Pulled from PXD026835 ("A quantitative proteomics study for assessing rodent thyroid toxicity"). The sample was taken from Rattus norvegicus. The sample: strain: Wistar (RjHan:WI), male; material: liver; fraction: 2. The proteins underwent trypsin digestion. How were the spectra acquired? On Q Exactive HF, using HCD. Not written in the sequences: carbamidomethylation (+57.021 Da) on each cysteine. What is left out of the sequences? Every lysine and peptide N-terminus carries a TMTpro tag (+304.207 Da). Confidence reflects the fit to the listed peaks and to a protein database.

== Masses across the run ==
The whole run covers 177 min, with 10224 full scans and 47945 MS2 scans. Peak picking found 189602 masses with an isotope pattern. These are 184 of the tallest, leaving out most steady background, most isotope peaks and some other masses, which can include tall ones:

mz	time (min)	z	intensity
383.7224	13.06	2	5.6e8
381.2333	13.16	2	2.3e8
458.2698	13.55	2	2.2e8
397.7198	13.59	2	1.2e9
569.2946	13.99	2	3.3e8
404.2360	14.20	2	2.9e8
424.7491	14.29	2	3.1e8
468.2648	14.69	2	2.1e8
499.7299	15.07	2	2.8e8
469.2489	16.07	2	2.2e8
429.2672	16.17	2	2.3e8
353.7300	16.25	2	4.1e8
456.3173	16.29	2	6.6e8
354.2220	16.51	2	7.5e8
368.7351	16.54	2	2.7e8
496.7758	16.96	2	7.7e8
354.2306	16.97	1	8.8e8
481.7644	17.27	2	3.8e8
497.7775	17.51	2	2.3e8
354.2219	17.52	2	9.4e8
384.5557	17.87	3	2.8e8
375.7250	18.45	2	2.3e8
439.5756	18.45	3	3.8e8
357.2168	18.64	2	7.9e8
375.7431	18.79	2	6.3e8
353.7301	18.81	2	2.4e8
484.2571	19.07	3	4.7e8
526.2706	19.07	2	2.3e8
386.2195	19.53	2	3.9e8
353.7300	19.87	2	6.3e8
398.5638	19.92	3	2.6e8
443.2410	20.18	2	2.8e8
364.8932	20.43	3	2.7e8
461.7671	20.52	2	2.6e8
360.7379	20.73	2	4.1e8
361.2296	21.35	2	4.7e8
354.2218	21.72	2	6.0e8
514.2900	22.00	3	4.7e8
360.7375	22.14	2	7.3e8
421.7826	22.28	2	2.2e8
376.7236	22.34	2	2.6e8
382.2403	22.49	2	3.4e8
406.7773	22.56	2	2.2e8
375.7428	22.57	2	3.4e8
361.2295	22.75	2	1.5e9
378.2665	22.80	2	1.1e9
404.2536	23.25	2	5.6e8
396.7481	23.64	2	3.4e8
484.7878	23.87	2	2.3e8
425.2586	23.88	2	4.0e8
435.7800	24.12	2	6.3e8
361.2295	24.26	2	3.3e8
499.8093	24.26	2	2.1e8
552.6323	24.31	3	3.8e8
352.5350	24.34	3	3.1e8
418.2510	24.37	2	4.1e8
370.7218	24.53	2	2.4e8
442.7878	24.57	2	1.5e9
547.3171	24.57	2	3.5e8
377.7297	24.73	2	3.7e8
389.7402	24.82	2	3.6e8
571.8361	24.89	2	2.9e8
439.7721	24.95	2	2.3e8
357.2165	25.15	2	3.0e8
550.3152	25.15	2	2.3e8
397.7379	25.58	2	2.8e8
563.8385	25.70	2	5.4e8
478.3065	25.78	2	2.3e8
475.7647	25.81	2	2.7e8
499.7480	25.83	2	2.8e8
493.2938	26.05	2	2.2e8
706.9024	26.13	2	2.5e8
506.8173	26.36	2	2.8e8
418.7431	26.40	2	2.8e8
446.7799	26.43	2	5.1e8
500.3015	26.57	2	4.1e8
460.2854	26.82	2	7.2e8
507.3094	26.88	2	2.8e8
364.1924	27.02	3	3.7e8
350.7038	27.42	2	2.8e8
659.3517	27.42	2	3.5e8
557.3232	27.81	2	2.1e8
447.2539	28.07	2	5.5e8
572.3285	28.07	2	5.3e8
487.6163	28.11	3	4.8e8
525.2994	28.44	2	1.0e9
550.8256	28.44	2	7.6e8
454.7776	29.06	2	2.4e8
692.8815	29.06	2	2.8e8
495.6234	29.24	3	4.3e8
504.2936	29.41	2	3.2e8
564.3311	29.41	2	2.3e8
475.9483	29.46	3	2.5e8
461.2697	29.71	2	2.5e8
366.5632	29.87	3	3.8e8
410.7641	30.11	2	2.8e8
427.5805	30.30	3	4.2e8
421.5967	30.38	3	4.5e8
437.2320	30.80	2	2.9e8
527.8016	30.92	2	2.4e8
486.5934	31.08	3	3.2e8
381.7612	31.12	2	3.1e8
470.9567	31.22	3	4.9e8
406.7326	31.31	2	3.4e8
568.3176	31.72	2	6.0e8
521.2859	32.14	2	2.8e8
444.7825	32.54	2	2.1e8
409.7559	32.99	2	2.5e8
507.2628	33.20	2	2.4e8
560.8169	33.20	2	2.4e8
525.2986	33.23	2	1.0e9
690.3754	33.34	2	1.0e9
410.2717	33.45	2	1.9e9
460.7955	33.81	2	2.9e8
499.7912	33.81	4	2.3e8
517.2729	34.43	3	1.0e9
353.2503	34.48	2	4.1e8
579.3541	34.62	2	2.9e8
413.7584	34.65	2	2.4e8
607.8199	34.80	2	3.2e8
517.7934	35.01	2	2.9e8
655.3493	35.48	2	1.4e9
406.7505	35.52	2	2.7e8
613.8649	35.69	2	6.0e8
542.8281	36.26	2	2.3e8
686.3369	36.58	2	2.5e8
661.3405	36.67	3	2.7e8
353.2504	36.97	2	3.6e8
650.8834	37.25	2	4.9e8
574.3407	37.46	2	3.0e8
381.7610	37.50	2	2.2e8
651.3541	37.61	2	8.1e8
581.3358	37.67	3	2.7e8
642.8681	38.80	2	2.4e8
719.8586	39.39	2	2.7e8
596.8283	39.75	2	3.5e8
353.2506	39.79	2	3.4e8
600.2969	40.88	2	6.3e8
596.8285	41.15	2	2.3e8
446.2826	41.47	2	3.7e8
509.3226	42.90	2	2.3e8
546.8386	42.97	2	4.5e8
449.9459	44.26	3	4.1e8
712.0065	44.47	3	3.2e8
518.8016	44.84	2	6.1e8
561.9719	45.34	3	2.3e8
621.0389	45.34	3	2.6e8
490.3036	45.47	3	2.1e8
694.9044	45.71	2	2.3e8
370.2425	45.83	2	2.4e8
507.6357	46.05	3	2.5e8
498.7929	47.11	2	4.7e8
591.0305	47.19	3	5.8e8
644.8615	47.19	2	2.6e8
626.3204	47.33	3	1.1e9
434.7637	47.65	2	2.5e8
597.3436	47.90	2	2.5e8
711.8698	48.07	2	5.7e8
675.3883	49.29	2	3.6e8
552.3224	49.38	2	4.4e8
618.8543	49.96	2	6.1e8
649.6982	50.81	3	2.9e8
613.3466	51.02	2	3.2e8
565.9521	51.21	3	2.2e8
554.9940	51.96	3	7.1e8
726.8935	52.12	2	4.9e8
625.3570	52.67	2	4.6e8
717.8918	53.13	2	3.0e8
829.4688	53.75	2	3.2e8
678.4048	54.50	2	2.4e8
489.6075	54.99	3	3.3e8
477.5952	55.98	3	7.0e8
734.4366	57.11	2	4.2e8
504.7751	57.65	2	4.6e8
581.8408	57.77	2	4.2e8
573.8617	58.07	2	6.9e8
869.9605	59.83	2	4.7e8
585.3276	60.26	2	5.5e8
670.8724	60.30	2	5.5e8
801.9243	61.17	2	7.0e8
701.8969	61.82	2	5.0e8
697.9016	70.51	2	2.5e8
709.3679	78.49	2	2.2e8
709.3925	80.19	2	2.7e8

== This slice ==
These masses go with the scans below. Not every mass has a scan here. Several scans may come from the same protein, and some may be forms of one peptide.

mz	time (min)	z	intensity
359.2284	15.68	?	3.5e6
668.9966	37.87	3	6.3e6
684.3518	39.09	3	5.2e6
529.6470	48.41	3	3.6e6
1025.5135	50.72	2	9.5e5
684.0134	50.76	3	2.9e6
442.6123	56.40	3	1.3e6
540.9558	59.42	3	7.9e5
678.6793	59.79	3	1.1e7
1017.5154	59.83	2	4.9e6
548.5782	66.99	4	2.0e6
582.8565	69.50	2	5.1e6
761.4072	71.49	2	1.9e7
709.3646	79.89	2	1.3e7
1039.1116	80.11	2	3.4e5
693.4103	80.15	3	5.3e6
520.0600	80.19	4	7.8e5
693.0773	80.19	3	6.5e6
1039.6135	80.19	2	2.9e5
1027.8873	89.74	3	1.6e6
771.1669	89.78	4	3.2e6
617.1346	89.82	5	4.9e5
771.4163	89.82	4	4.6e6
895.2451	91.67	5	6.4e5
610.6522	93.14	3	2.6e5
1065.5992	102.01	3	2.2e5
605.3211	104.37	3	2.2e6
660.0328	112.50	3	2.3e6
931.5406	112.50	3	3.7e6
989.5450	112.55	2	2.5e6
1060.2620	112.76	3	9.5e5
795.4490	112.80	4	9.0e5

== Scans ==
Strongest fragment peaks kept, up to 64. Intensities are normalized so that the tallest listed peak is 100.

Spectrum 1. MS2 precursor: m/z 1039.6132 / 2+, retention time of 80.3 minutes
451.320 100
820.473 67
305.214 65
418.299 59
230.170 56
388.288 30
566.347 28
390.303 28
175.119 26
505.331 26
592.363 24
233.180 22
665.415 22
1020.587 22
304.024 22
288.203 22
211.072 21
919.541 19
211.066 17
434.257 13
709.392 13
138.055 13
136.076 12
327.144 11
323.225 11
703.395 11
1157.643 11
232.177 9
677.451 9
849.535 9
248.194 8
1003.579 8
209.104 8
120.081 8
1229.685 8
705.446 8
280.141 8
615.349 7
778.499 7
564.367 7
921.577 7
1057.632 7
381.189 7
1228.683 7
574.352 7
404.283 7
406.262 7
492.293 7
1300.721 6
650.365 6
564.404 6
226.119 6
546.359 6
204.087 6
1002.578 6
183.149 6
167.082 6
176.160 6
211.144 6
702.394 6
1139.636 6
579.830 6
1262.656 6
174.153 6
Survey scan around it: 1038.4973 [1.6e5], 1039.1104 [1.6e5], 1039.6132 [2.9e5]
Sequence: LSSLDVTHAALVDK picked at isotope +1
Confidence in the match: 0.99
Protein: Glycine N-acyltransferase-like protein (Glyatl1, B1H250)
What each peak is: 209.10 [int(HA)], 280.14 [int(HAA)], 305.21 [whole tag], 381.19 [int(THAA)], 390.30 [a1], 418.30 [b1], 451.32 [y1], 505.33 [b2], 564.37 [a3], 566.35 [y2], 574.35 [b3-18], 592.36 [b3], 650.37 [b10^2], 665.42 [y3], 677.45 [a4], 705.45 [b4], 778.50 [y4], 820.47 [b5], 849.54 [y5], 919.54 [b6], 1002.58 [b7-18], 1003.58 [b7-18 iso1], 1020.59 [b7], 1057.63 [y7], 1139.64 [b8-18], 1157.64 [b8], 1228.68 [b9], 1229.69 [b9 iso1]

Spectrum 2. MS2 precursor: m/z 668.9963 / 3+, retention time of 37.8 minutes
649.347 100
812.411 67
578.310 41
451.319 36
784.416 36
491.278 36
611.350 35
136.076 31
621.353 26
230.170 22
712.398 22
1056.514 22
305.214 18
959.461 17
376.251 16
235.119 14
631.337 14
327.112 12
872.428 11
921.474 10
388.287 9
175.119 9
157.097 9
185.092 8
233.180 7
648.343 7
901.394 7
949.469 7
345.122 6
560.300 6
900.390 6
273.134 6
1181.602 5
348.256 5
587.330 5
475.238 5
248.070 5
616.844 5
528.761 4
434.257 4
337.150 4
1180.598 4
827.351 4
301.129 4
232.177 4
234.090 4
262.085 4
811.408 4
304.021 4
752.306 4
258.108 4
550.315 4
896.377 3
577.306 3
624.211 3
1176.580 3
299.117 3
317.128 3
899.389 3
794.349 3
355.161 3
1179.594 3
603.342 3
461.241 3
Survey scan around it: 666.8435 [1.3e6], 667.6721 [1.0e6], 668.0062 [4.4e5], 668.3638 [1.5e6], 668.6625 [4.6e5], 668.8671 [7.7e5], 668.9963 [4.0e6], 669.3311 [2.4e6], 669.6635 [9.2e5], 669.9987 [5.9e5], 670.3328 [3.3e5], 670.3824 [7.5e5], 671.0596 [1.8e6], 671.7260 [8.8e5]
Sequence: ADSAYHPSCTCK
Confidence in the match: 0.99
Protein: Choline dehydrogenase, mitochondrial (Chdh, Q6UPE0)
What each peak is: 136.08 [imm. Y], 157.10 [int(PS-28)], 185.09 [int(PS)], 234.09 [int(CT-28)], 235.12 [int(HP)], 248.07 [int(SC)], 262.09 [int(CT)], 273.13 [int(YH-28)], 301.13 [int(YH)], 305.21 [whole tag], 327.11 [int(PSC-18)], 345.12 [int(PSC)], 348.26 [a1], 376.25 [b1], 451.32 [y1], 475.24 [b6^2], 491.28 [b2], 528.76 [y6^2], 550.32 [a3], 560.30 [b3-18], 578.31 [b3], 611.35 [y2], 621.35 [a4], 631.34 [b4-18], 649.35 [b4], 712.40 [y3], 784.42 [a5], 812.41 [b5], 872.43 [y4], 921.47 [a6], 949.47 [b6], 959.46 [y5], 1056.51 [y6]

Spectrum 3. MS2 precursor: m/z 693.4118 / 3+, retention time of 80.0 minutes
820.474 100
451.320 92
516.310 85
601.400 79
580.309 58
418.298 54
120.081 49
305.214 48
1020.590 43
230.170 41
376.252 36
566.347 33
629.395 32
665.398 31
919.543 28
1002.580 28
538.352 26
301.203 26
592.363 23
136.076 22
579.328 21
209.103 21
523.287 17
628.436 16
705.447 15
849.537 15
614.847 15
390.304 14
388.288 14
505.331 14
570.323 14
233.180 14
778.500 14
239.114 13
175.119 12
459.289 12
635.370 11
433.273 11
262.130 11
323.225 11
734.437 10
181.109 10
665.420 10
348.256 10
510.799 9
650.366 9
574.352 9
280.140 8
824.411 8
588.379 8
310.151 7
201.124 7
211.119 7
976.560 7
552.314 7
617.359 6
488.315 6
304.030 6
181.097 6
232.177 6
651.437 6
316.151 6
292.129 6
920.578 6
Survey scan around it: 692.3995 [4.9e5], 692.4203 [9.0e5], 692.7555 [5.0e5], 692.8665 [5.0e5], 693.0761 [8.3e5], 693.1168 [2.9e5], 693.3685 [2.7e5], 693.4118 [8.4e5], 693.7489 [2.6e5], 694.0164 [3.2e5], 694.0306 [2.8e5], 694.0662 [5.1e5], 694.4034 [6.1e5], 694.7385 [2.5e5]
Sequence: LSSLDVTHAALVDK picked at isotope +1
Confidence in the match: 0.99
Protein: Glycine N-acyltransferase-like protein (Glyatl1, B1H250)
What each peak is: 181.11 [int(HA-28)], 201.12 [int(SL)], 209.10 [int(HA)], 211.12 [int(TH-28)], 239.11 [int(TH)], 280.14 [int(HAA)], 305.21 [whole tag], 310.15 [int(THA)], 316.15 [int(SLD)], 390.30 [a1], 418.30 [b1], 451.32 [y1], 505.33 [b2], 566.35 [y2], 570.32 [b8-18^2], 574.35 [b3-18], 579.33 [b8^2], 592.36 [b3], 614.85 [b9^2], 650.37 [b10^2], 665.42 [y3], 705.45 [b4], 778.50 [y4], 820.47 [b5], 849.54 [y5], 919.54 [b6], 920.58 [y6], 1002.58 [b7-18], 1020.59 [b7]

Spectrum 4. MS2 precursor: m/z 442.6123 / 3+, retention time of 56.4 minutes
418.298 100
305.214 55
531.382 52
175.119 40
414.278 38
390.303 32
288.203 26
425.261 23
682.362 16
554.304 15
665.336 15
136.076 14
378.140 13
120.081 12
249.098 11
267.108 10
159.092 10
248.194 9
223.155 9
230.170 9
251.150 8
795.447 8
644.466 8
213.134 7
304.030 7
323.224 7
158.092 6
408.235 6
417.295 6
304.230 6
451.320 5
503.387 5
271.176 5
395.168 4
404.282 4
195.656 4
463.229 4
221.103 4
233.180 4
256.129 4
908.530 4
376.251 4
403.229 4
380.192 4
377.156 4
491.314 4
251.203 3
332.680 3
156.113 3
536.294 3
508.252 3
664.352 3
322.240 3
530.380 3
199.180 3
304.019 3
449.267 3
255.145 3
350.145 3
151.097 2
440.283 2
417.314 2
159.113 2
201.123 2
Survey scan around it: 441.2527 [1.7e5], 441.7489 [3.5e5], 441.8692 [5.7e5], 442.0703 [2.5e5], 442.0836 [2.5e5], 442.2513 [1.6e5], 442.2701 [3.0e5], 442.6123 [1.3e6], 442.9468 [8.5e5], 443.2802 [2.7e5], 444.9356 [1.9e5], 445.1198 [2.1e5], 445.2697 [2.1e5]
Sequence: ILLQEHIR
Confidence in the match: 0.99
Protein: Atlastin GTPase 2 (Atl2, A0ABK0L7Q4)
What each peak is: 158.09 [y1-17], 175.12 [y1], 213.13 [y3^2], 223.16 [int(HI-28)], 249.10 [int(EH-18)], 251.15 [int(HI)], 267.11 [int(EH)], 271.18 [y2-17], 288.20 [y2], 305.21 [whole tag], 332.68 [y5-18^2], 377.16 [int(QEH-18)], 380.19 [int(EHI)], 390.30 [a1], 395.17 [int(QEH)], 408.24 [y3-17], 418.30 [b1], 425.26 [y3], 503.39 [a2], 508.25 [int(LQEH)], 531.38 [b2], 536.29 [y4-18], 554.30 [y4], 644.47 [b3], 664.35 [y5-18], 665.34 [y5-17], 682.36 [y5], 795.45 [y6], 908.53 [y7]

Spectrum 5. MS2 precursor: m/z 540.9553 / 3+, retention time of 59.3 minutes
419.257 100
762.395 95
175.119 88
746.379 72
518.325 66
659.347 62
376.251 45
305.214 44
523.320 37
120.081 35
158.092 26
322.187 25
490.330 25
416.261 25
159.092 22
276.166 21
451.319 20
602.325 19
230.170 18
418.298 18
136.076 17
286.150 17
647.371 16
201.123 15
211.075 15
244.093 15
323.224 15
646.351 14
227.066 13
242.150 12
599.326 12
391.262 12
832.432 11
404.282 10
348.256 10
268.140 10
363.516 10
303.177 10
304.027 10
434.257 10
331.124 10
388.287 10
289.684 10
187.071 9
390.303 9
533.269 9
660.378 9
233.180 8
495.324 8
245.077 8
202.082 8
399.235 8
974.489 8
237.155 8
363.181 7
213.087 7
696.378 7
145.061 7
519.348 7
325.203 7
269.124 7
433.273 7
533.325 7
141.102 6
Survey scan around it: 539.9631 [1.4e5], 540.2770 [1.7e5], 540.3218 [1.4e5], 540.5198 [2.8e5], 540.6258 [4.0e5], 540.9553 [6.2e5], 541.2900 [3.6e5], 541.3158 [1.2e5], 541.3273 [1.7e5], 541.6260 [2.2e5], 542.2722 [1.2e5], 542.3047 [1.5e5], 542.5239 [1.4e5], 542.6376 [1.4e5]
Sequence: NVEDLSGGELQR
Confidence in the match: 0.99
Protein: ATP-binding cassette sub-family E member 1 (Abce1, A6IYH8)
What each peak is: 145.06 [int(SG)], 158.09 [y1-17], 175.12 [y1], 187.07 [int(GE)], 201.12 [int(LS)], 202.08 [int(SGG)], 227.07 [int(ED-18)], 242.15 [int(LQ)], 244.09 [int(GGE)], 245.08 [int(ED)], 286.15 [y2-17], 303.18 [y2], 305.21 [whole tag], 331.12 [int(SGGE)], 391.26 [a1], 399.24 [y3-17], 416.26 [y3], 419.26 [b1], 490.33 [a2], 518.33 [b2], 602.33 [y5], 647.37 [b3], 659.35 [y6], 746.38 [y7], 762.40 [b4], 974.49 [y9]

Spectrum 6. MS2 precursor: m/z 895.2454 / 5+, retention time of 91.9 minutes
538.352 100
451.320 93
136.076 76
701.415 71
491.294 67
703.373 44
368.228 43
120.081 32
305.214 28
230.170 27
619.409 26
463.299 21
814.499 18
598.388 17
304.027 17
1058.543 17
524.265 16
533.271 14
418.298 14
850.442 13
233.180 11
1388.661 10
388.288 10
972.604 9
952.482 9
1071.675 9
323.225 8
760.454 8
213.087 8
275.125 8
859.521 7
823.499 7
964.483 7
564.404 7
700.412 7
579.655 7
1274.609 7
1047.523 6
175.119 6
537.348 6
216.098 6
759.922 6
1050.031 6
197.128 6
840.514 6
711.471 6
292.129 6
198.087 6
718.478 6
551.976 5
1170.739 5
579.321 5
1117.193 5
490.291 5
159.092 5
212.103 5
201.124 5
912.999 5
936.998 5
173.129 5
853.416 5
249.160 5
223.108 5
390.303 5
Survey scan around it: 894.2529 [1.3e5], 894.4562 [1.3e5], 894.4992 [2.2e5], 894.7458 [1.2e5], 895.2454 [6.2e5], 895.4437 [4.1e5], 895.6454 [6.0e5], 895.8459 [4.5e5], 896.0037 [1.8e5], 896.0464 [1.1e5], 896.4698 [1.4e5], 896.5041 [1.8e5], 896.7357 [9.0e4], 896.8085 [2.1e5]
Sequence: WPDFNTVVVRPQEQDMADDLDHHTNTYQIYSK picked at isotope +1
Confidence in the match: 0.90
Protein: Glycine N-acyltransferase-like protein (Glyatl1, B1H250)
What each peak is: 120.08 [imm. F], 136.08 [imm. Y], 159.09 [imm. W], 173.13 [int(TV-28)], 198.09 [int(NT-18)], 201.12 [int(TV)], 213.09 [int(PD)], 216.10 [int(NT)], 275.13 [int(HH)], 292.13 [int(YQ)], 305.21 [whole tag], 451.32 [y1], 463.30 [a1], 491.29 [b1], 538.35 [y2], 701.42 [y3], 703.37 [b3], 759.92 [b10^2], 814.50 [y4], 850.44 [b4], 937.00 [b13^2], 964.48 [b5], 1047.52 [b6-18], 1050.03 [b15-17^2], 1058.54 [b15^2], 1274.61 [b19^2], 1388.66 [b21^2]

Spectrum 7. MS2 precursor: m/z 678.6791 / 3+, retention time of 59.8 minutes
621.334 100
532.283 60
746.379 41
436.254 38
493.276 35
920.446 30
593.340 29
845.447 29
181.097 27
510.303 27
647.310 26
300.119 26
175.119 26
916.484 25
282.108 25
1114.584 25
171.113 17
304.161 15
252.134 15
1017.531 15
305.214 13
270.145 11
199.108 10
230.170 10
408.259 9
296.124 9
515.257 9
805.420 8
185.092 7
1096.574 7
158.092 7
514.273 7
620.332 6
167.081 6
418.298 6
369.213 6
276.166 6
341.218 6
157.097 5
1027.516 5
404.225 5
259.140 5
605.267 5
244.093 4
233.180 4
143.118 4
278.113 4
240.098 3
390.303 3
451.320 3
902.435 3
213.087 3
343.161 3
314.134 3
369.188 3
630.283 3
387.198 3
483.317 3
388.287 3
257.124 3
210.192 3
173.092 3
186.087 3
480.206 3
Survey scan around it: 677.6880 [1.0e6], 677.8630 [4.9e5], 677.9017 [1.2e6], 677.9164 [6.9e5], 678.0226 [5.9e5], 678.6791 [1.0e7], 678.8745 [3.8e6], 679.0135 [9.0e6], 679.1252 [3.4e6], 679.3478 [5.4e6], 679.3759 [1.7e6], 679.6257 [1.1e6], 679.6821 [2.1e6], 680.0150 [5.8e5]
Sequence: MGQPSDPTAVVDQQTR
Confidence in the match: 0.99
Protein: Choline dehydrogenase, mitochondrial (Chdh, Q6UPE0)
What each peak is: 143.12 [int(AV-28)], 157.10 [int(PS-28)], 158.09 [y1-17], 167.08 [int(PS-18)], 171.11 [int(AV)], 173.09 [int(TA)], 175.12 [y1], 181.10 [int(PT-18)], 185.09 [int(PS)], 186.09 [int(GQ)], 199.11 [int(PT)], 213.09 [int(DP)], 244.09 [int(DQ)], 252.13 [int(PTA-18)], 257.12 [int(QQ)], 259.14 [y2-17], 270.15 [int(PTA)], 276.17 [y2], 282.11 [int(PSD-18)], 296.12 [int(DPT-18)], 300.12 [int(PSD)], 305.21 [whole tag], 314.13 [int(DPT)], 343.16 [int(VDQ)], 369.21 [int(PTAV)], 387.20 [y3-17], 404.23 [y3], 408.26 [a1], 436.25 [b1], 493.28 [b2], 514.27 [y4-18], 515.26 [y4-17], 532.28 [y4], 593.34 [a3], 621.33 [b3], 630.28 [y5-17], 647.31 [y5], 746.38 [y6], 805.42 [b5], 845.45 [y7], 902.44 [b6-18], 916.48 [y8], 920.45 [b6], 1017.53 [y9], 1096.57 [y10-18], 1114.58 [y10]

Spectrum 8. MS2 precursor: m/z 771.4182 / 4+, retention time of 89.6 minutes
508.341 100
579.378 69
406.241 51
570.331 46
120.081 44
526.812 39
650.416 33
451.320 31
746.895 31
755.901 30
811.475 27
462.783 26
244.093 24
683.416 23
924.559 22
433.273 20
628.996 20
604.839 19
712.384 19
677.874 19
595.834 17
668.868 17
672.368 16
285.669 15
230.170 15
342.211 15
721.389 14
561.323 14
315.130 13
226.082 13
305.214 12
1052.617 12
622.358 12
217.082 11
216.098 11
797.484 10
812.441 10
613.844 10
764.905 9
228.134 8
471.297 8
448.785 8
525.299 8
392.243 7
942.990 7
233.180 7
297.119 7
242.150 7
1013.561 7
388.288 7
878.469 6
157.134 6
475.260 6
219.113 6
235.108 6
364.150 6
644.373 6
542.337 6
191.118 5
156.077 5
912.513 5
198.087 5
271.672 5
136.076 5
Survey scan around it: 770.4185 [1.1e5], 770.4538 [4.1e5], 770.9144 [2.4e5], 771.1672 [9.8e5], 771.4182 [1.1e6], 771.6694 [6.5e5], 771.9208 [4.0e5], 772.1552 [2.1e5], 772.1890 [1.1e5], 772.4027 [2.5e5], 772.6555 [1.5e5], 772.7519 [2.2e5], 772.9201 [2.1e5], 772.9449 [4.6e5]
Sequence: QHLQIQSSQSSLNEAITDFAAGK picked at isotope +1
Confidence in the match: 0.99
Protein: Glycine N-acyltransferase-like protein (Glyatl1, B1H250)
What each peak is: 120.08 [imm. F], 191.12 [int(FA-28)], 198.09 [int(QS-18)], 216.10 [int(QS)], 217.08 [int(TD)], 219.11 [int(FA)], 226.08 [int(NE-18)], 228.13 [int(LN)], 242.15 [int(LQ)], 244.09 [int(NE)], 285.67 [b2^2], 297.12 [int(NEA-18)], 305.21 [whole tag], 315.13 [int(NEA)], 342.21 [b3^2], 364.15 [int(TDF)], 406.24 [b4^2], 433.27 [b1], 451.32 [y1], 462.78 [b5^2], 508.34 [y2], 526.81 [b6^2], 542.34 [a2], 561.32 [b7-18^2], 570.33 [b2], 579.38 [y3], 604.84 [b8-18^2], 613.84 [b8^2], 650.42 [y4], 668.87 [b9-18^2], 677.87 [b9^2], 683.42 [b3], 712.38 [b10-18^2], 721.39 [b10^2], 755.90 [b11-18^2], 764.91 [b11^2], 797.48 [y5], 811.48 [b4], 812.44 [b12-18^2], 878.47 [b13^2], 912.51 [y6], 924.56 [b5], 942.99 [b14^2], 1013.56 [y7], 1052.62 [b6]

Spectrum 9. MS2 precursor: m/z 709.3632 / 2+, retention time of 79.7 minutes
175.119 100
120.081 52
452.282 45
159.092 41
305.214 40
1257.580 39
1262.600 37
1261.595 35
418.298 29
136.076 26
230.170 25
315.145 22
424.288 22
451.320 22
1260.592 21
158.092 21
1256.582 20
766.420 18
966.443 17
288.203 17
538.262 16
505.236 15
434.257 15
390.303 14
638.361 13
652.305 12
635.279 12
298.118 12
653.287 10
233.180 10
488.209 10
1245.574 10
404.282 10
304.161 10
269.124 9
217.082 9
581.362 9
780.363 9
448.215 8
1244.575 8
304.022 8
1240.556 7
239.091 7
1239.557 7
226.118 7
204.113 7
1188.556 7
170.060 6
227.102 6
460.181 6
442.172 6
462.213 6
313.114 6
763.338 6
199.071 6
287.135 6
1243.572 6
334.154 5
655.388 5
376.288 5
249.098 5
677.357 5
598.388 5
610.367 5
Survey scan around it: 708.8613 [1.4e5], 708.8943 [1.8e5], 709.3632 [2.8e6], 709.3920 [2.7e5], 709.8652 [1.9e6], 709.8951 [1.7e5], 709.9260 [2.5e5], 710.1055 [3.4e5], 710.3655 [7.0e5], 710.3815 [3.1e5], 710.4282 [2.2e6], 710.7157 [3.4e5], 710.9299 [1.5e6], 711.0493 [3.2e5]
Sequence: FWQFGGSER
Confidence in the match: 0.99
Protein: Glycine N-acyltransferase-like protein (Glyatl1, B1H250)
What each peak is: 120.08 [imm. F], 158.09 [y1-17], 159.09 [imm. W], 175.12 [y1], 199.07 [int(SE-18)], 217.08 [int(SE)], 287.14 [y2-17], 304.16 [y2], 305.21 [whole tag], 315.15 [int(WQ)], 424.29 [a1], 448.22 [y4], 452.28 [b1], 462.21 [int(WQF)], 488.21 [y5-17], 505.24 [y5], 610.37 [a2], 635.28 [y6-17], 638.36 [b2], 652.31 [y6], 763.34 [y7-17], 766.42 [b3], 780.36 [y7], 966.44 [y8]

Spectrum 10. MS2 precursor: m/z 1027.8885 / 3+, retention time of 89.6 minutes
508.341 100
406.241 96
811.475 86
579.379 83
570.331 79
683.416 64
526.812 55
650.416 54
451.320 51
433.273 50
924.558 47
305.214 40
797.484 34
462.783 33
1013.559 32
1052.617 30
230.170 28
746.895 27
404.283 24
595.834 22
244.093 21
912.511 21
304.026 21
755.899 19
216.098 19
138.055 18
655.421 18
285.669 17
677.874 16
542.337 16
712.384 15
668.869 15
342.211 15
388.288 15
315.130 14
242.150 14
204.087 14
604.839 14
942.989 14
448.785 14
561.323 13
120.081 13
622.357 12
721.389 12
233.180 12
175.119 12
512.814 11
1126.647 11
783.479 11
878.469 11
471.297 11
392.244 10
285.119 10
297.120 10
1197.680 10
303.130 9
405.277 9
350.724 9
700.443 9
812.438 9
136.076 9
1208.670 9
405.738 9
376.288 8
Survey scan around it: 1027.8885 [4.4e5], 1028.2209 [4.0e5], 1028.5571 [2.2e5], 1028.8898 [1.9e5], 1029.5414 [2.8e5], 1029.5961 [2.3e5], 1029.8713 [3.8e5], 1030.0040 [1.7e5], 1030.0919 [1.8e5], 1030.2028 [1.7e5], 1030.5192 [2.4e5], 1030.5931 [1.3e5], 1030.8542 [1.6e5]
Sequence: QHLQIQSSQSSLNEAITDFAAGK
Confidence in the match: 0.99
Protein: Glycine N-acyltransferase-like protein (Glyatl1, B1H250)
What each peak is: 120.08 [imm. F], 216.10 [int(QS)], 242.15 [int(LQ)], 244.09 [int(NE)], 285.12 [int(QSS-18)], 285.67 [b2^2], 297.12 [int(NEA-18)], 303.13 [int(QSS)], 305.21 [whole tag], 315.13 [int(NEA)], 342.21 [b3^2], 405.28 [a1], 406.24 [b4^2], 433.27 [b1], 451.32 [y1], 462.78 [b5^2], 508.34 [y2], 526.81 [b6^2], 542.34 [a2], 561.32 [b7-18^2], 570.33 [b2], 579.38 [y3], 604.84 [b8-18^2], 650.42 [y4], 655.42 [a3], 668.87 [b9-18^2], 677.87 [b9^2], 683.42 [b3], 712.38 [b10-18^2], 721.39 [b10^2], 755.90 [b11-18^2], 783.48 [a4], 797.48 [y5], 811.48 [b4], 812.44 [b12-18^2], 878.47 [b13^2], 912.51 [y6], 924.56 [b5], 942.99 [b14^2], 1013.56 [y7], 1052.62 [b6], 1126.65 [y8], 1197.68 [y9], 1208.67 [b8-18]

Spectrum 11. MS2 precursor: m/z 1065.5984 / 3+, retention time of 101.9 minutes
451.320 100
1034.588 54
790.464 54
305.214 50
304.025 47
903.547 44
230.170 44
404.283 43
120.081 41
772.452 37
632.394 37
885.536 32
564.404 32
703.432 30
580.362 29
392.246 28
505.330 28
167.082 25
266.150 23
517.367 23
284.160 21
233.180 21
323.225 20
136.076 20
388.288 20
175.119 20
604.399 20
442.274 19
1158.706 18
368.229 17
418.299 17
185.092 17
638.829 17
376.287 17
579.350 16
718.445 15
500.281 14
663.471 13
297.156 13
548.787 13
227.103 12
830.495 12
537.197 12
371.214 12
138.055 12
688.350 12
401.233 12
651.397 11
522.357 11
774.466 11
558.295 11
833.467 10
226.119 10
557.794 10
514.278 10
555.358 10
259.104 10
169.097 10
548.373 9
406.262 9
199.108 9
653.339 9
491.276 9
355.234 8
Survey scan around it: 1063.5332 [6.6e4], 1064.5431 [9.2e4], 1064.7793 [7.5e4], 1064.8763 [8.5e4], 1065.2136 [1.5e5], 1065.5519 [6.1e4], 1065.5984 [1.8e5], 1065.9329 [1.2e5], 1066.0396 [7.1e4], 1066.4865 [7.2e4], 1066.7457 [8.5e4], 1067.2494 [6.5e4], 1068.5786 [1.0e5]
Sequence: VIDASIMPSVVSGNLNAPTIM(ox)IAEK
Confidence in the match: 0.90
Protein: Choline dehydrogenase, mitochondrial (Chdh, Q6UPE0)
What each peak is: 259.10 [int(SGN)], 266.15 [int(PSV-18)], 284.16 [int(PSV)], 305.21 [whole tag], 376.29 [a1], 404.28 [b1], 451.32 [y1], 517.37 [b2], 580.36 [y2], 604.40 [a3], 632.39 [b3], 651.40 [y3], 703.43 [b4], 772.45 [b5-18], 790.46 [b5], 885.54 [b6-18], 903.55 [b6], 1034.59 [b7], 1158.71 [y8-64]

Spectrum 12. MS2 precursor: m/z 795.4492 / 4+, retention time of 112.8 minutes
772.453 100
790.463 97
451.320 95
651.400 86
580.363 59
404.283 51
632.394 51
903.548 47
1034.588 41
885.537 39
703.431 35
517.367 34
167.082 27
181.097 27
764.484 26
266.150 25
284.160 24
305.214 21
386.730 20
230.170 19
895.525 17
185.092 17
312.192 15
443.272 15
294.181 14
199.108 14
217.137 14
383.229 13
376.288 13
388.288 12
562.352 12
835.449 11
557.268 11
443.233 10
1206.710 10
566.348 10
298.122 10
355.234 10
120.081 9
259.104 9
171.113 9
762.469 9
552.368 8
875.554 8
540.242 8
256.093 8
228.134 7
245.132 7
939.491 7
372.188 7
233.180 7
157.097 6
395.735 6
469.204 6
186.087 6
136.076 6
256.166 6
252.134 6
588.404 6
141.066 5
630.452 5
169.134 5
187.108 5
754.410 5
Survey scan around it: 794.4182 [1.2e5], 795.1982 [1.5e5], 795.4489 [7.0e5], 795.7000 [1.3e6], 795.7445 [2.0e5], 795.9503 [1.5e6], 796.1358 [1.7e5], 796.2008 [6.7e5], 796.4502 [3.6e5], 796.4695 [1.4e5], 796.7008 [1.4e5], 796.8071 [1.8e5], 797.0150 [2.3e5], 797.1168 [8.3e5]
Against scan 11, this peptide measures about 16.01 Da lighter. Shared peaks include that scan's b3, b4, b5, b6, b7, y1, y2 and y3.
Sequence: VIDASIMPSVVSGNLNAPTIMIAEK
Confidence in the match: 0.99
Protein: Choline dehydrogenase, mitochondrial (Chdh, Q6UPE0)
What each peak is: 157.10 [int(PS-28)], 167.08 [int(PS-18)], 171.11 [int(PT-28)], 181.10 [int(PT-18)], 185.09 [int(PS)], 186.09 [int(NA)], 187.11 [int(SV)], 199.11 [int(PT)], 217.14 [int(IM-28)], 228.13 [int(NL)], 245.13 [int(IM)], 259.10 [int(SGN)], 266.15 [int(PSV-18)], 284.16 [int(PSV)], 294.18 [int(PTI-18)], 305.21 [whole tag], 312.19 [int(PTI)], 372.19 [int(SGNL)], 376.29 [a1], 383.23 [int(PSVV)], 404.28 [b1], 443.23 [int(PTIM)], 451.32 [y1], 517.37 [b2], 562.35 [y2-18], 580.36 [y2], 632.39 [b3], 651.40 [y3], 703.43 [b4], 762.47 [a5], 764.48 [y4], 772.45 [b5-18], 790.46 [b5], 875.55 [a6], 885.54 [b6-18], 895.53 [y5], 903.55 [b6], 1034.59 [b7], 1206.71 [y8]

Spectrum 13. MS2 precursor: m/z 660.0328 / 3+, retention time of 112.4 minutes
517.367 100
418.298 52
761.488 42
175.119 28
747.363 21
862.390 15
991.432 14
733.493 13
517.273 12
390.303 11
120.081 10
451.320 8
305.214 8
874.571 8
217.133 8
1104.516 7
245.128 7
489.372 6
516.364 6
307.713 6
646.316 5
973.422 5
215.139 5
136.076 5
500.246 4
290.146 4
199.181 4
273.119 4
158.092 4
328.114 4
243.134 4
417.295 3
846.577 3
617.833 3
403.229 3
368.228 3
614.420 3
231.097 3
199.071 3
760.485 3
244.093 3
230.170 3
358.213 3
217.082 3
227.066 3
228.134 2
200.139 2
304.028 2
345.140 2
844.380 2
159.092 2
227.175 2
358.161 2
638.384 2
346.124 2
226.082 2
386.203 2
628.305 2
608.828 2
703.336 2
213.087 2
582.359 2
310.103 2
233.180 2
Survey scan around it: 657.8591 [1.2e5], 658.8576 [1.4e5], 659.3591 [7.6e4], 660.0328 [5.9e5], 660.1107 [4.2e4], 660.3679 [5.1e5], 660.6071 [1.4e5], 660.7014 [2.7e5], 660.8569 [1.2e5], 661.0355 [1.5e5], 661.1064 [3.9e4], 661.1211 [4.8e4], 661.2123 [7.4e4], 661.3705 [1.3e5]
Sequence: LVPFLLEDTENLDR
Confidence in the match: 0.99
Protein: Glycine N-acyltransferase-like protein (Glyatl1, B1H250)
What each peak is: 120.08 [imm. F], 158.09 [y1-17], 175.12 [y1], 199.07 [int(DT-18)], 199.18 [int(LL-28)], 200.14 [int(NL-28)], 213.09 [int(TE-18)], 215.14 [int(LE-28)], 217.08 [int(DT)], 217.13 [int(PF-28)], 226.08 [int(EN-18)], 227.18 [int(LL)], 228.13 [int(NL)], 231.10 [int(TE)], 243.13 [int(LE)], 244.09 [int(EN)], 245.13 [int(PF)], 273.12 [y2-17], 290.15 [y2], 305.21 [whole tag], 328.11 [int(EDT-18)], 345.14 [int(TEN)], 346.12 [int(EDT)], 358.16 [int(LED)], 358.21 [int(PFL)], 386.20 [y3-17], 390.30 [a1], 403.23 [y3], 418.30 [b1], 489.37 [a2], 500.25 [y4-17], 517.27 [y4], 517.37 [b2], 614.42 [b3], 628.31 [y5-18], 646.32 [y5], 733.49 [a4], 747.36 [y6], 761.49 [b4], 844.38 [y7-18], 846.58 [a5], 862.39 [y7], 874.57 [b5], 973.42 [y8-18], 991.43 [y8], 1104.52 [y9]

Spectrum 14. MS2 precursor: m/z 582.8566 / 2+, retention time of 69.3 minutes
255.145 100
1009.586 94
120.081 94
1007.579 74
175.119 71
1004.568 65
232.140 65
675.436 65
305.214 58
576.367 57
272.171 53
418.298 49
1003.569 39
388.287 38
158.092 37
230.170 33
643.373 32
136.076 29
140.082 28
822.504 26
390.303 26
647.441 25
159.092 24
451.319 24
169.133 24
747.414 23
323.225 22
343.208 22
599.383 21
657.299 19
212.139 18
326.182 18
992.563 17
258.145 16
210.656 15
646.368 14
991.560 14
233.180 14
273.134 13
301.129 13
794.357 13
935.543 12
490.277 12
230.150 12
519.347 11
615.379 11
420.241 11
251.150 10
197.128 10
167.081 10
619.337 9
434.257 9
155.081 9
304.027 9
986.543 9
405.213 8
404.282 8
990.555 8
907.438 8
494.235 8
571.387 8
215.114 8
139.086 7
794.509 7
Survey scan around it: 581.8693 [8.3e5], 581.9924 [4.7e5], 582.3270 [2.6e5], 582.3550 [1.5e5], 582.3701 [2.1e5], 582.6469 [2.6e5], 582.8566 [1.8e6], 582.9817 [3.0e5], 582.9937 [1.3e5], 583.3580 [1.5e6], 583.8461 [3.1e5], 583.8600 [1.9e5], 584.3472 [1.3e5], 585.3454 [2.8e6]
Sequence: LTGVFAPR
Confidence in the match: 0.99
Protein: Small ribosomal subunit protein eS4 (Rps4x, P62703)
What each peak is: 120.08 [imm. F], 158.09 [y1-17], 175.12 [y1], 255.15 [y2-17], 258.15 [int(TGV)], 272.17 [y2], 305.21 [whole tag], 326.18 [y3-17], 343.21 [y3], 390.30 [a1], 405.21 [int(TGVF)], 418.30 [b1], 490.28 [y4], 519.35 [b2], 576.37 [b3], 646.37 [y6], 647.44 [a4], 675.44 [b4], 747.41 [y7], 794.51 [a5], 822.50 [b5]

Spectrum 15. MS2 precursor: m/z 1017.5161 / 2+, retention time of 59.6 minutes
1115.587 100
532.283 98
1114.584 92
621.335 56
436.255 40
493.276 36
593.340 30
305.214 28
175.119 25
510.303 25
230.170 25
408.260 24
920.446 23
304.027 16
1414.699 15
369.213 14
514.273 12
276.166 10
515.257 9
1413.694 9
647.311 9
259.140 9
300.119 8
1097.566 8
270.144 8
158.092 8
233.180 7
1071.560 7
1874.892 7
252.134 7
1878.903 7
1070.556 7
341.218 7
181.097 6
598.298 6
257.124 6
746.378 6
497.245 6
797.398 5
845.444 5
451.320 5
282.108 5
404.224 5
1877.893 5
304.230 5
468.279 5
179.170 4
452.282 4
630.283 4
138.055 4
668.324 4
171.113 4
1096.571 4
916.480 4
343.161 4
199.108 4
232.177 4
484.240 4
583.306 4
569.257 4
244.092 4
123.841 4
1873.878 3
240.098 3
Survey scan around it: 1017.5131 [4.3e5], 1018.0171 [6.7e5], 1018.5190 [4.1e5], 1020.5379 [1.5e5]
Same neutral mass as scan 7, at another charge and at about the same time. Shared peaks include scan 7's y2, y3, y4, y5, y6, y7, y8 and y10.
Sequence: MGQPSDPTAVVDQQTR
Confidence in the match: 0.99
Protein: Choline dehydrogenase, mitochondrial (Chdh, Q6UPE0)
What each peak is: 158.09 [y1-17], 171.11 [int(AV)], 175.12 [y1], 181.10 [int(PT-18)], 199.11 [int(PT)], 244.09 [int(DQ)], 252.13 [int(PTA-18)], 257.12 [int(QQ)], 259.14 [y2-17], 270.14 [int(PTA)], 276.17 [y2], 282.11 [int(PSD-18)], 300.12 [int(PSD)], 305.21 [whole tag], 343.16 [int(VDQ)], 369.21 [int(PTAV)], 404.22 [y3], 408.26 [a1], 436.26 [b1], 468.28 [int(PTAVV)], 493.28 [b2], 514.27 [y4-18], 515.26 [y4-17], 532.28 [y4], 569.26 [int(PSDPTA)], 583.31 [int(PTAVVD)], 593.34 [a3], 621.34 [b3], 630.28 [y5-17], 647.31 [y5], 746.38 [y6], 845.44 [y7], 916.48 [y8], 920.45 [b6], 1096.57 [y10-18], 1097.57 [y10-17], 1114.58 [y10], 1115.59 [y10 iso1], 1413.69 [y13]

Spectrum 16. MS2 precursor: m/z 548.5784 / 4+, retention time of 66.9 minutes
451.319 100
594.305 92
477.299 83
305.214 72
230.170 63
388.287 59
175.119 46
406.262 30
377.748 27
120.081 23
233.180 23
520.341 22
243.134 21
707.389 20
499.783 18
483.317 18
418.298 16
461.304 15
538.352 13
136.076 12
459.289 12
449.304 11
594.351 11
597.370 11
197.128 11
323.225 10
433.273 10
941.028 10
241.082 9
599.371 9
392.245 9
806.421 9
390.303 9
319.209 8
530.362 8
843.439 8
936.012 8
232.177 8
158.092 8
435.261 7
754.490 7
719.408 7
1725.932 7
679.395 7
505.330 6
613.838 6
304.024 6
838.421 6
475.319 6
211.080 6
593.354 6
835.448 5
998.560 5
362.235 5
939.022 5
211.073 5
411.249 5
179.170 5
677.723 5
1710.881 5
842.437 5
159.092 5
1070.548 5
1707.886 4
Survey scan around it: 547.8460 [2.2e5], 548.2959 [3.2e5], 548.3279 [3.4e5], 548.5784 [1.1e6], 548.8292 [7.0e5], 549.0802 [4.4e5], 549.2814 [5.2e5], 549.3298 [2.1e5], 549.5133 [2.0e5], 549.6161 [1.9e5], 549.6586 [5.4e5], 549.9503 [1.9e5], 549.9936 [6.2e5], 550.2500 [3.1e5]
Sequence: LKDIDEDFKR
Confidence in the match: 0.99
Protein: Atlastin GTPase 2 (Atl2, A0ABK0L7Q4)
What each peak is: 120.08 [imm. F], 158.09 [y1-17], 175.12 [y1], 305.21 [whole tag], 377.75 [y3^2], 390.30 [a1], 418.30 [b1], 435.26 [y4^2], 483.32 [b3^2], 499.78 [y5^2], 597.37 [b5^2], 613.84 [y7^2], 719.41 [b7^2], 754.49 [y3], 998.56 [y5]

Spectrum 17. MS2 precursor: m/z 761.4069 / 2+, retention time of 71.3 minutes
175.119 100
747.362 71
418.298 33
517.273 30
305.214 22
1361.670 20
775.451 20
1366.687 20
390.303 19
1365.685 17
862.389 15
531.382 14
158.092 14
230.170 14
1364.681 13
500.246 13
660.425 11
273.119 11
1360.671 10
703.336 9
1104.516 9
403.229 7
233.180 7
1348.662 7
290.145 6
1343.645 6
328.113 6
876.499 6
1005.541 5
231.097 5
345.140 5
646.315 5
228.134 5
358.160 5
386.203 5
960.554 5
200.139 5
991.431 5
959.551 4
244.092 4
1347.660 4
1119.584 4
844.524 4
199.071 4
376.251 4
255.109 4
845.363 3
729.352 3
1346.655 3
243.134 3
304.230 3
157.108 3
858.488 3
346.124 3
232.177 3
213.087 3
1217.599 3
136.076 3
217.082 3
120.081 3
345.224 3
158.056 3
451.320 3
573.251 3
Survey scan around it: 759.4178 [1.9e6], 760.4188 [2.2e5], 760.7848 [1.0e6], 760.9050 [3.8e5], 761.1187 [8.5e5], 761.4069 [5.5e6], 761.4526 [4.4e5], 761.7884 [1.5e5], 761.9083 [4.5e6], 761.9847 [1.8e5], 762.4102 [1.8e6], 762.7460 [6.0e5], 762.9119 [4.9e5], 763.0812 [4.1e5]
Against scan 13, the neutral mass is about 456.28 Da lighter. Shared peaks include scan 13's y2, y3, y4, y5, y6, y7, y8 and y9.
Sequence: LLEDTENLDR
Confidence in the match: 0.99
Protein: Glycine N-acyltransferase-like protein (Glyatl1, B1H250)
What each peak is: 157.11 [y1-18], 158.09 [y1-17], 175.12 [y1], 199.07 [int(DT-18)], 200.14 [int(NL-28)], 213.09 [int(TE-18)], 217.08 [int(DT)], 228.13 [int(NL)], 231.10 [int(TE)], 243.13 [int(LE)], 244.09 [int(EN)], 273.12 [y2-17], 290.15 [y2], 305.21 [whole tag], 328.11 [int(EDT-18)], 345.14 [int(TEN)], 346.12 [int(EDT)], 358.16 [int(LED)], 386.20 [y3-17], 390.30 [a1], 403.23 [y3], 418.30 [b1], 500.25 [y4-17], 517.27 [y4], 531.38 [b2], 646.32 [y5], 660.43 [b3], 729.35 [y6-18], 747.36 [y6], 775.45 [b4], 845.36 [y7-17], 858.49 [b5-18], 862.39 [y7], 876.50 [b5], 991.43 [y8], 1005.54 [b6], 1104.52 [y9], 1119.58 [b7]

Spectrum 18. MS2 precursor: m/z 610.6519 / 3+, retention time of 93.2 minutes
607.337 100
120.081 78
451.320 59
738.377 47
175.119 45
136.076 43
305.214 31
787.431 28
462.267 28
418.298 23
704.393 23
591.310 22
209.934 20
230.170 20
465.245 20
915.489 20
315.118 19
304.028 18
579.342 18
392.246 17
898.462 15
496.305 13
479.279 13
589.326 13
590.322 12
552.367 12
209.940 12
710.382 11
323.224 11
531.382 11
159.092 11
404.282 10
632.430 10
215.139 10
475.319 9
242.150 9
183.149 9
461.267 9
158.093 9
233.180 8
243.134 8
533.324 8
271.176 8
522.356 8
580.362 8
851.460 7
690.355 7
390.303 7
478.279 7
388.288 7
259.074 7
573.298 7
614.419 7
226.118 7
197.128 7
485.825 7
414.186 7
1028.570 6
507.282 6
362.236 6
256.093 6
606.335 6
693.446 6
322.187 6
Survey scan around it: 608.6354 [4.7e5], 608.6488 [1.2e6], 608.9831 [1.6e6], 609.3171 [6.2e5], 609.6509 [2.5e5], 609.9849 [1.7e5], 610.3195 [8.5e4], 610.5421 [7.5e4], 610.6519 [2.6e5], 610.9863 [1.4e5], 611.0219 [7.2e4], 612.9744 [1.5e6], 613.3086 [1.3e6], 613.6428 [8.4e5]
Sequence: SSQMLQM(ox)LESSLR
Confidence in the match: 0.99
Protein: Glycine N-acyltransferase-like protein (Glyatl1, B1H250)
What each peak is: 158.09 [y1-17], 175.12 [y1], 271.18 [y2-17], 305.21 [whole tag], 392.25 [b1], 461.27 [b2-18], 462.27 [y4], 479.28 [b2], 573.30 [y5-18], 579.34 [a3], 589.33 [b3-18], 591.31 [y5], 607.34 [b3], 704.39 [y6], 710.38 [a4], 738.38 [b4], 787.43 [y7-64], 851.46 [b5], 915.49 [y8-64], 1028.57 [y9-64]

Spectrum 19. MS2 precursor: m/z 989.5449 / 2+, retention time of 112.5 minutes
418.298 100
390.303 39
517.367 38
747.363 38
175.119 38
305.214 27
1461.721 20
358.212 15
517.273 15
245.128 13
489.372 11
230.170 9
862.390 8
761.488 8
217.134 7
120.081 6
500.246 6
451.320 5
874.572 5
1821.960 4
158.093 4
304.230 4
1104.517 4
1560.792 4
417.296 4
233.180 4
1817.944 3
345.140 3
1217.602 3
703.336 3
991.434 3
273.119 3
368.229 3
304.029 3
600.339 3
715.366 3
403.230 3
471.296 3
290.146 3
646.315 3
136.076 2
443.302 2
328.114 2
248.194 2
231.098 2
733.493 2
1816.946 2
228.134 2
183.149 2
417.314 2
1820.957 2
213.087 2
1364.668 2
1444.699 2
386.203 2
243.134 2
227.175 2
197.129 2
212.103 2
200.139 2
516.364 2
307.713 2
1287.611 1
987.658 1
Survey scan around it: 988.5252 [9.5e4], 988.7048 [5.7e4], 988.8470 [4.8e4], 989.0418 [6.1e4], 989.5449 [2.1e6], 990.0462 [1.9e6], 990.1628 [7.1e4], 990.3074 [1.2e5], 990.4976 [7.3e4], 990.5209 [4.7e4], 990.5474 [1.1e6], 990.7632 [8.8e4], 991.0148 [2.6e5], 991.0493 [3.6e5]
The same neutral mass as scan 13, in a different charge state and at about the same time. Recurring here: that scan's y2, y3, y4, y5, y6, y7, y8 and y9.
Sequence: LVPFLLEDTENLDR
Confidence in the match: 0.99
Protein: Glycine N-acyltransferase-like protein (Glyatl1, B1H250)
What each peak is: 120.08 [imm. F], 158.09 [y1-17], 175.12 [y1], 197.13 [int(VP)], 200.14 [int(NL-28)], 213.09 [int(TE-18)], 217.13 [int(PF-28)], 227.18 [int(LL)], 228.13 [int(NL)], 231.10 [int(TE)], 243.13 [int(LE)], 245.13 [int(PF)], 273.12 [y2-17], 290.15 [y2], 305.21 [whole tag], 345.14 [int(TEN)], 358.21 [int(PFL)], 386.20 [y3-17], 390.30 [a1], 403.23 [y3], 418.30 [b1], 471.30 [int(PFLL)], 489.37 [a2], 500.25 [y4-17], 517.27 [y4], 517.37 [b2], 600.34 [int(PFLLE)], 646.32 [y5], 715.37 [int(PFLLED)], 733.49 [a4], 747.36 [y6], 761.49 [b4], 862.39 [y7], 874.57 [b5], 987.66 [b6], 991.43 [y8], 1104.52 [y9], 1217.60 [y10], 1364.67 [y11], 1444.70 [y12-17], 1461.72 [y12], 1560.79 [y13]

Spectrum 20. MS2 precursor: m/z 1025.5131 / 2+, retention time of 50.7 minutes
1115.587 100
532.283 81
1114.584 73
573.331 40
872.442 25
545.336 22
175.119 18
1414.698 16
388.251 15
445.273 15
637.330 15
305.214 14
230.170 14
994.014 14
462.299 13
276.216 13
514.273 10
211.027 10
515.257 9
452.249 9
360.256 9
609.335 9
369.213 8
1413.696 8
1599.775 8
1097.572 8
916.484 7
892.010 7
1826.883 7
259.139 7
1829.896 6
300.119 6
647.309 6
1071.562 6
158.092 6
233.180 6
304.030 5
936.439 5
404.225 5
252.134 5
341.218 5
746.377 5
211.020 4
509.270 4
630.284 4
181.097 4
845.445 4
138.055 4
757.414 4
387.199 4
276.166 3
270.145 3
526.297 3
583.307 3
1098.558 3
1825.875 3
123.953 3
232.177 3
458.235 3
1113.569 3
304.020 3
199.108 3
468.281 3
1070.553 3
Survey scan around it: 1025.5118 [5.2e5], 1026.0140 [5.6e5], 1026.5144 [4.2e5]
Compared with scan 15, the neutral mass is about 15.99 Da heavier. The peaks in common include that scan's y3, y4, y5, y6, y7, y8, y10 and y13. Moved by the same mass: scan 15's b1 to 452.25, b2 to 509.27, b3 to 637.33, b6 to 936.44.
Sequence: M(ox)GQPSDPTAVVDQQTR
Confidence in the match: 0.99
Protein: Choline dehydrogenase, mitochondrial (Chdh, Q6UPE0)
What each peak is: 158.09 [y1-17], 175.12 [y1], 181.10 [int(PT-18)], 199.11 [int(PT)], 252.13 [int(PTA-18)], 259.14 [y2-17], 270.15 [int(PTA)], 276.17 [y2], 300.12 [int(PSD)], 305.21 [whole tag], 369.21 [int(PTAV)], 387.20 [y3-17], 404.23 [y3], 445.27 [b2-64], 452.25 [b1], 468.28 [int(PTAVV)], 509.27 [b2], 514.27 [y4-18], 515.26 [y4-17], 532.28 [y4], 573.33 [b3-64], 583.31 [int(PTAVVD)], 609.34 [a3], 630.28 [y5-17], 637.33 [b3], 647.31 [y5], 746.38 [y6], 757.41 [b5-64], 845.45 [y7], 872.44 [b6-64], 916.48 [y8], 936.44 [b6], 1114.58 [y10], 1115.59 [y10 iso1], 1413.70 [y13]

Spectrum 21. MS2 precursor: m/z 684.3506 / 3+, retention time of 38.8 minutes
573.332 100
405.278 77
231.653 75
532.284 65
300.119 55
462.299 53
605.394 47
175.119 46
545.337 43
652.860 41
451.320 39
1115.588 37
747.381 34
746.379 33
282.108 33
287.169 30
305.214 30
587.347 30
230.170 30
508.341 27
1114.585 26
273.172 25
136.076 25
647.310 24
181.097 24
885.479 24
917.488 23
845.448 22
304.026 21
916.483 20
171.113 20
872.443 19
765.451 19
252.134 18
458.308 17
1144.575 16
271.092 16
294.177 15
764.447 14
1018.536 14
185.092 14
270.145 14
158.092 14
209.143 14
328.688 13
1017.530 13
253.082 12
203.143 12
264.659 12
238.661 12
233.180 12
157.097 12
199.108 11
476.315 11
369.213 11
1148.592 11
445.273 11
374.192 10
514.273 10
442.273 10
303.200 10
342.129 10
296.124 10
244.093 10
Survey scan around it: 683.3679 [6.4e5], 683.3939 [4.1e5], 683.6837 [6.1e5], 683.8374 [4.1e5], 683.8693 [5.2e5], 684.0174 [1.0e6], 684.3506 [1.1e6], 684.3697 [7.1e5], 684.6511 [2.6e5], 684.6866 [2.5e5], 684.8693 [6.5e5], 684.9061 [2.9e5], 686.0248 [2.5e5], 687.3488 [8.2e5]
Sequence: M(ox)GQPSDPTAVVDQQTR picked at isotope +1
Confidence in the match: 0.90
Protein: Choline dehydrogenase, mitochondrial (Chdh, Q6UPE0)
What each peak is: 158.09 [y1-17], 175.12 [y1], 305.21 [whole tag], 445.27 [b2-64], 514.27 [y4-18], 532.28 [y4], 573.33 [b3-64], 647.31 [y5], 746.38 [y6], 747.38 [y6 iso1], 845.45 [y7], 872.44 [b6-64], 916.48 [y8], 917.49 [y8 iso1], 1017.53 [y9], 1018.54 [y9 iso1], 1114.59 [y10], 1115.59 [y10 iso1]

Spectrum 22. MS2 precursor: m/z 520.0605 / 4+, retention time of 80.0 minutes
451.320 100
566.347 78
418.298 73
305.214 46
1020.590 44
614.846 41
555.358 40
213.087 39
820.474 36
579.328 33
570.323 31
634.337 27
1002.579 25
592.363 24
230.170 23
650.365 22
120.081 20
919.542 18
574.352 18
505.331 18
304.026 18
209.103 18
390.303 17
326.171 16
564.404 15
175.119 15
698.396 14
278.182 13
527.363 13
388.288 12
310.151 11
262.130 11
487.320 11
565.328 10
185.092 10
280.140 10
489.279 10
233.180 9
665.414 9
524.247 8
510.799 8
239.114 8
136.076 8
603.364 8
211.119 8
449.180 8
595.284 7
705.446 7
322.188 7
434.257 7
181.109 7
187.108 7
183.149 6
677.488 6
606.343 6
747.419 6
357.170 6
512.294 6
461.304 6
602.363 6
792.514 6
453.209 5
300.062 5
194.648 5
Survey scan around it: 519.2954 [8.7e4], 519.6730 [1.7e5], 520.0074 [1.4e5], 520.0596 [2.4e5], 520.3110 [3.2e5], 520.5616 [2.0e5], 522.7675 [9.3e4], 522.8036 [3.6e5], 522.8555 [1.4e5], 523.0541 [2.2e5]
Sequence: LSSLDVTHAALVDK
Confidence in the match: 0.99
Protein: Glycine N-acyltransferase-like protein (Glyatl1, B1H250)
What each peak is: 181.11 [int(HA-28)], 209.10 [int(HA)], 211.12 [int(TH-28)], 239.11 [int(TH)], 280.14 [int(HAA)], 305.21 [whole tag], 310.15 [int(THA)], 390.30 [a1], 418.30 [b1], 451.32 [y1], 453.21 [int(DVTH)], 487.32 [b2-18], 505.33 [b2], 566.35 [y2], 570.32 [b8-18^2], 574.35 [b3-18], 579.33 [b8^2], 592.36 [b3], 614.85 [b9^2], 650.37 [b10^2], 665.41 [y3], 705.45 [b4], 820.47 [b5], 919.54 [b6], 1002.58 [b7-18], 1020.59 [b7]

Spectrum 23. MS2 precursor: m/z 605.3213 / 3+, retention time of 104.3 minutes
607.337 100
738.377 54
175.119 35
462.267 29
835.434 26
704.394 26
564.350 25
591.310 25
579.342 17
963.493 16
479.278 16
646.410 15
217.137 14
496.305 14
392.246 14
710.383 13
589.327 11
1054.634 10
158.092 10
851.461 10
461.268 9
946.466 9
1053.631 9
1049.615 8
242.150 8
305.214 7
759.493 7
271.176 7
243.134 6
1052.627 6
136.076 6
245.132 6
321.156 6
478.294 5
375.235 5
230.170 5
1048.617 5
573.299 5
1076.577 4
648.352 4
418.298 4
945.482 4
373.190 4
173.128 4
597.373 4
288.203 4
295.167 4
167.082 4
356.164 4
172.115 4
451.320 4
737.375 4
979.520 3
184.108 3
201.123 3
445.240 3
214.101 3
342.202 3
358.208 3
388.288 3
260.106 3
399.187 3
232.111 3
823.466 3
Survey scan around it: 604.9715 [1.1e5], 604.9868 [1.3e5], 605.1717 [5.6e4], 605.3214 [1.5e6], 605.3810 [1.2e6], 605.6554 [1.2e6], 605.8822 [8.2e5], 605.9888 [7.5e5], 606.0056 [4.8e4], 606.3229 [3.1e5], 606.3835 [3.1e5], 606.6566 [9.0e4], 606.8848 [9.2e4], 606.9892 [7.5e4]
Against scan 18, this peptide measures about 15.99 Da lighter. Shared peaks include scan 18's b2, b3, b4, b5, y1, y4, y5 and y6.
Sequence: SSQMLQMLESSLR
Confidence in the match: 0.99
Protein: Glycine N-acyltransferase-like protein (Glyatl1, B1H250)
What each peak is: 158.09 [y1-17], 173.13 [int(SL-28)], 175.12 [y1], 201.12 [int(SL)], 217.14 [int(ML-28)], 232.11 [int(QM-28)], 242.15 [int(LQ)], 243.13 [int(LE)], 245.13 [int(ML)], 260.11 [int(QM)], 271.18 [y2-17], 288.20 [y2], 305.21 [whole tag], 358.21 [y3-17], 373.19 [int(QML)], 375.24 [y3], 392.25 [b1], 445.24 [y4-17], 461.27 [b2-18], 462.27 [y4], 479.28 [b2], 573.30 [y5-18], 579.34 [a3], 589.33 [b3-18], 591.31 [y5], 607.34 [b3], 704.39 [y6], 710.38 [a4], 738.38 [b4], 823.47 [a5], 835.43 [y7], 851.46 [b5], 945.48 [y8-18], 946.47 [y8-17], 963.49 [y8], 979.52 [b6], 1076.58 [y9]

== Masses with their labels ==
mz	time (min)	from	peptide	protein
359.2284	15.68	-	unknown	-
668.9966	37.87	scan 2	ADSAYHPSCTCK	Chdh
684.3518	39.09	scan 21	M(ox)GQPSDPTAVVDQQTR picked at isotope +1	Chdh
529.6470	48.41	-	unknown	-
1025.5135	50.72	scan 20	M(ox)GQPSDPTAVVDQQTR	Chdh
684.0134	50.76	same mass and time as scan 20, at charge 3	M(ox)GQPSDPTAVVDQQTR	Chdh
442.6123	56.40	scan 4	ILLQEHIR	Atl2
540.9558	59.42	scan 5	NVEDLSGGELQR	Abce1
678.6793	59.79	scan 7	MGQPSDPTAVVDQQTR	Chdh
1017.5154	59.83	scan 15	MGQPSDPTAVVDQQTR	Chdh
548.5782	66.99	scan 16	LKDIDEDFKR	Atl2
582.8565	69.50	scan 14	LTGVFAPR	Rps4x
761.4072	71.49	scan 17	LLEDTENLDR	Glyatl1
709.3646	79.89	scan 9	FWQFGGSER	Glyatl1
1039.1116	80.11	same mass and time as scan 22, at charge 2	LSSLDVTHAALVDK	Glyatl1
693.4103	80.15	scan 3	LSSLDVTHAALVDK picked at isotope +1	Glyatl1
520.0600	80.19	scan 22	LSSLDVTHAALVDK	Glyatl1
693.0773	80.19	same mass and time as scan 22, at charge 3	LSSLDVTHAALVDK	Glyatl1
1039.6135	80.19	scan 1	LSSLDVTHAALVDK picked at isotope +1	Glyatl1
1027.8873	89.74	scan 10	QHLQIQSSQSSLNEAITDFAAGK	Glyatl1
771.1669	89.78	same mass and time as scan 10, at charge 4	QHLQIQSSQSSLNEAITDFAAGK	Glyatl1
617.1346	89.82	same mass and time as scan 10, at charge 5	QHLQIQSSQSSLNEAITDFAAGK	Glyatl1
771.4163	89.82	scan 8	QHLQIQSSQSSLNEAITDFAAGK picked at isotope +1	Glyatl1
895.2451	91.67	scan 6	WPDFNTVVVRPQEQDMADDLDHHTNTYQIYSK picked at isotope +1	Glyatl1
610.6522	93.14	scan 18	SSQMLQM(ox)LESSLR	Glyatl1
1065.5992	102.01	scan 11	VIDASIMPSVVSGNLNAPTIM(ox)IAEK	Chdh
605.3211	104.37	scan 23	SSQMLQMLESSLR	Glyatl1
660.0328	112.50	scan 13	LVPFLLEDTENLDR	Glyatl1
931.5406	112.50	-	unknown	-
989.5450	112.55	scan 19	LVPFLLEDTENLDR	Glyatl1
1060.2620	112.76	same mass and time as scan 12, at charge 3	VIDASIMPSVVSGNLNAPTIMIAEK	Chdh
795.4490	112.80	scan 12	VIDASIMPSVVSGNLNAPTIMIAEK	Chdh

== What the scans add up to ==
- Scans 1, 3, 6, 8, 9, 10, 13, 17, 18, 19, 22 and 23: 7 peptides of Glycine N-acyltransferase-like protein (Glyatl1, B1H250). These scans cover residues 6-18, 49-80, 99-121, 142-155 and 170-192 of its 296 residues.
- Scans 2, 7, 11, 12, 15, 20 and 21: 3 peptides of Choline dehydrogenase, mitochondrial (Chdh, Q6UPE0). These scans cover residues 511-538 and 547-571 of its 599 residues.
- Scans 4 and 16: 2 peptides of Atlastin GTPase 2 (Atl2, A0ABK0L7Q4). These scans cover residues 83-90 and 313-322 of its 583 residues.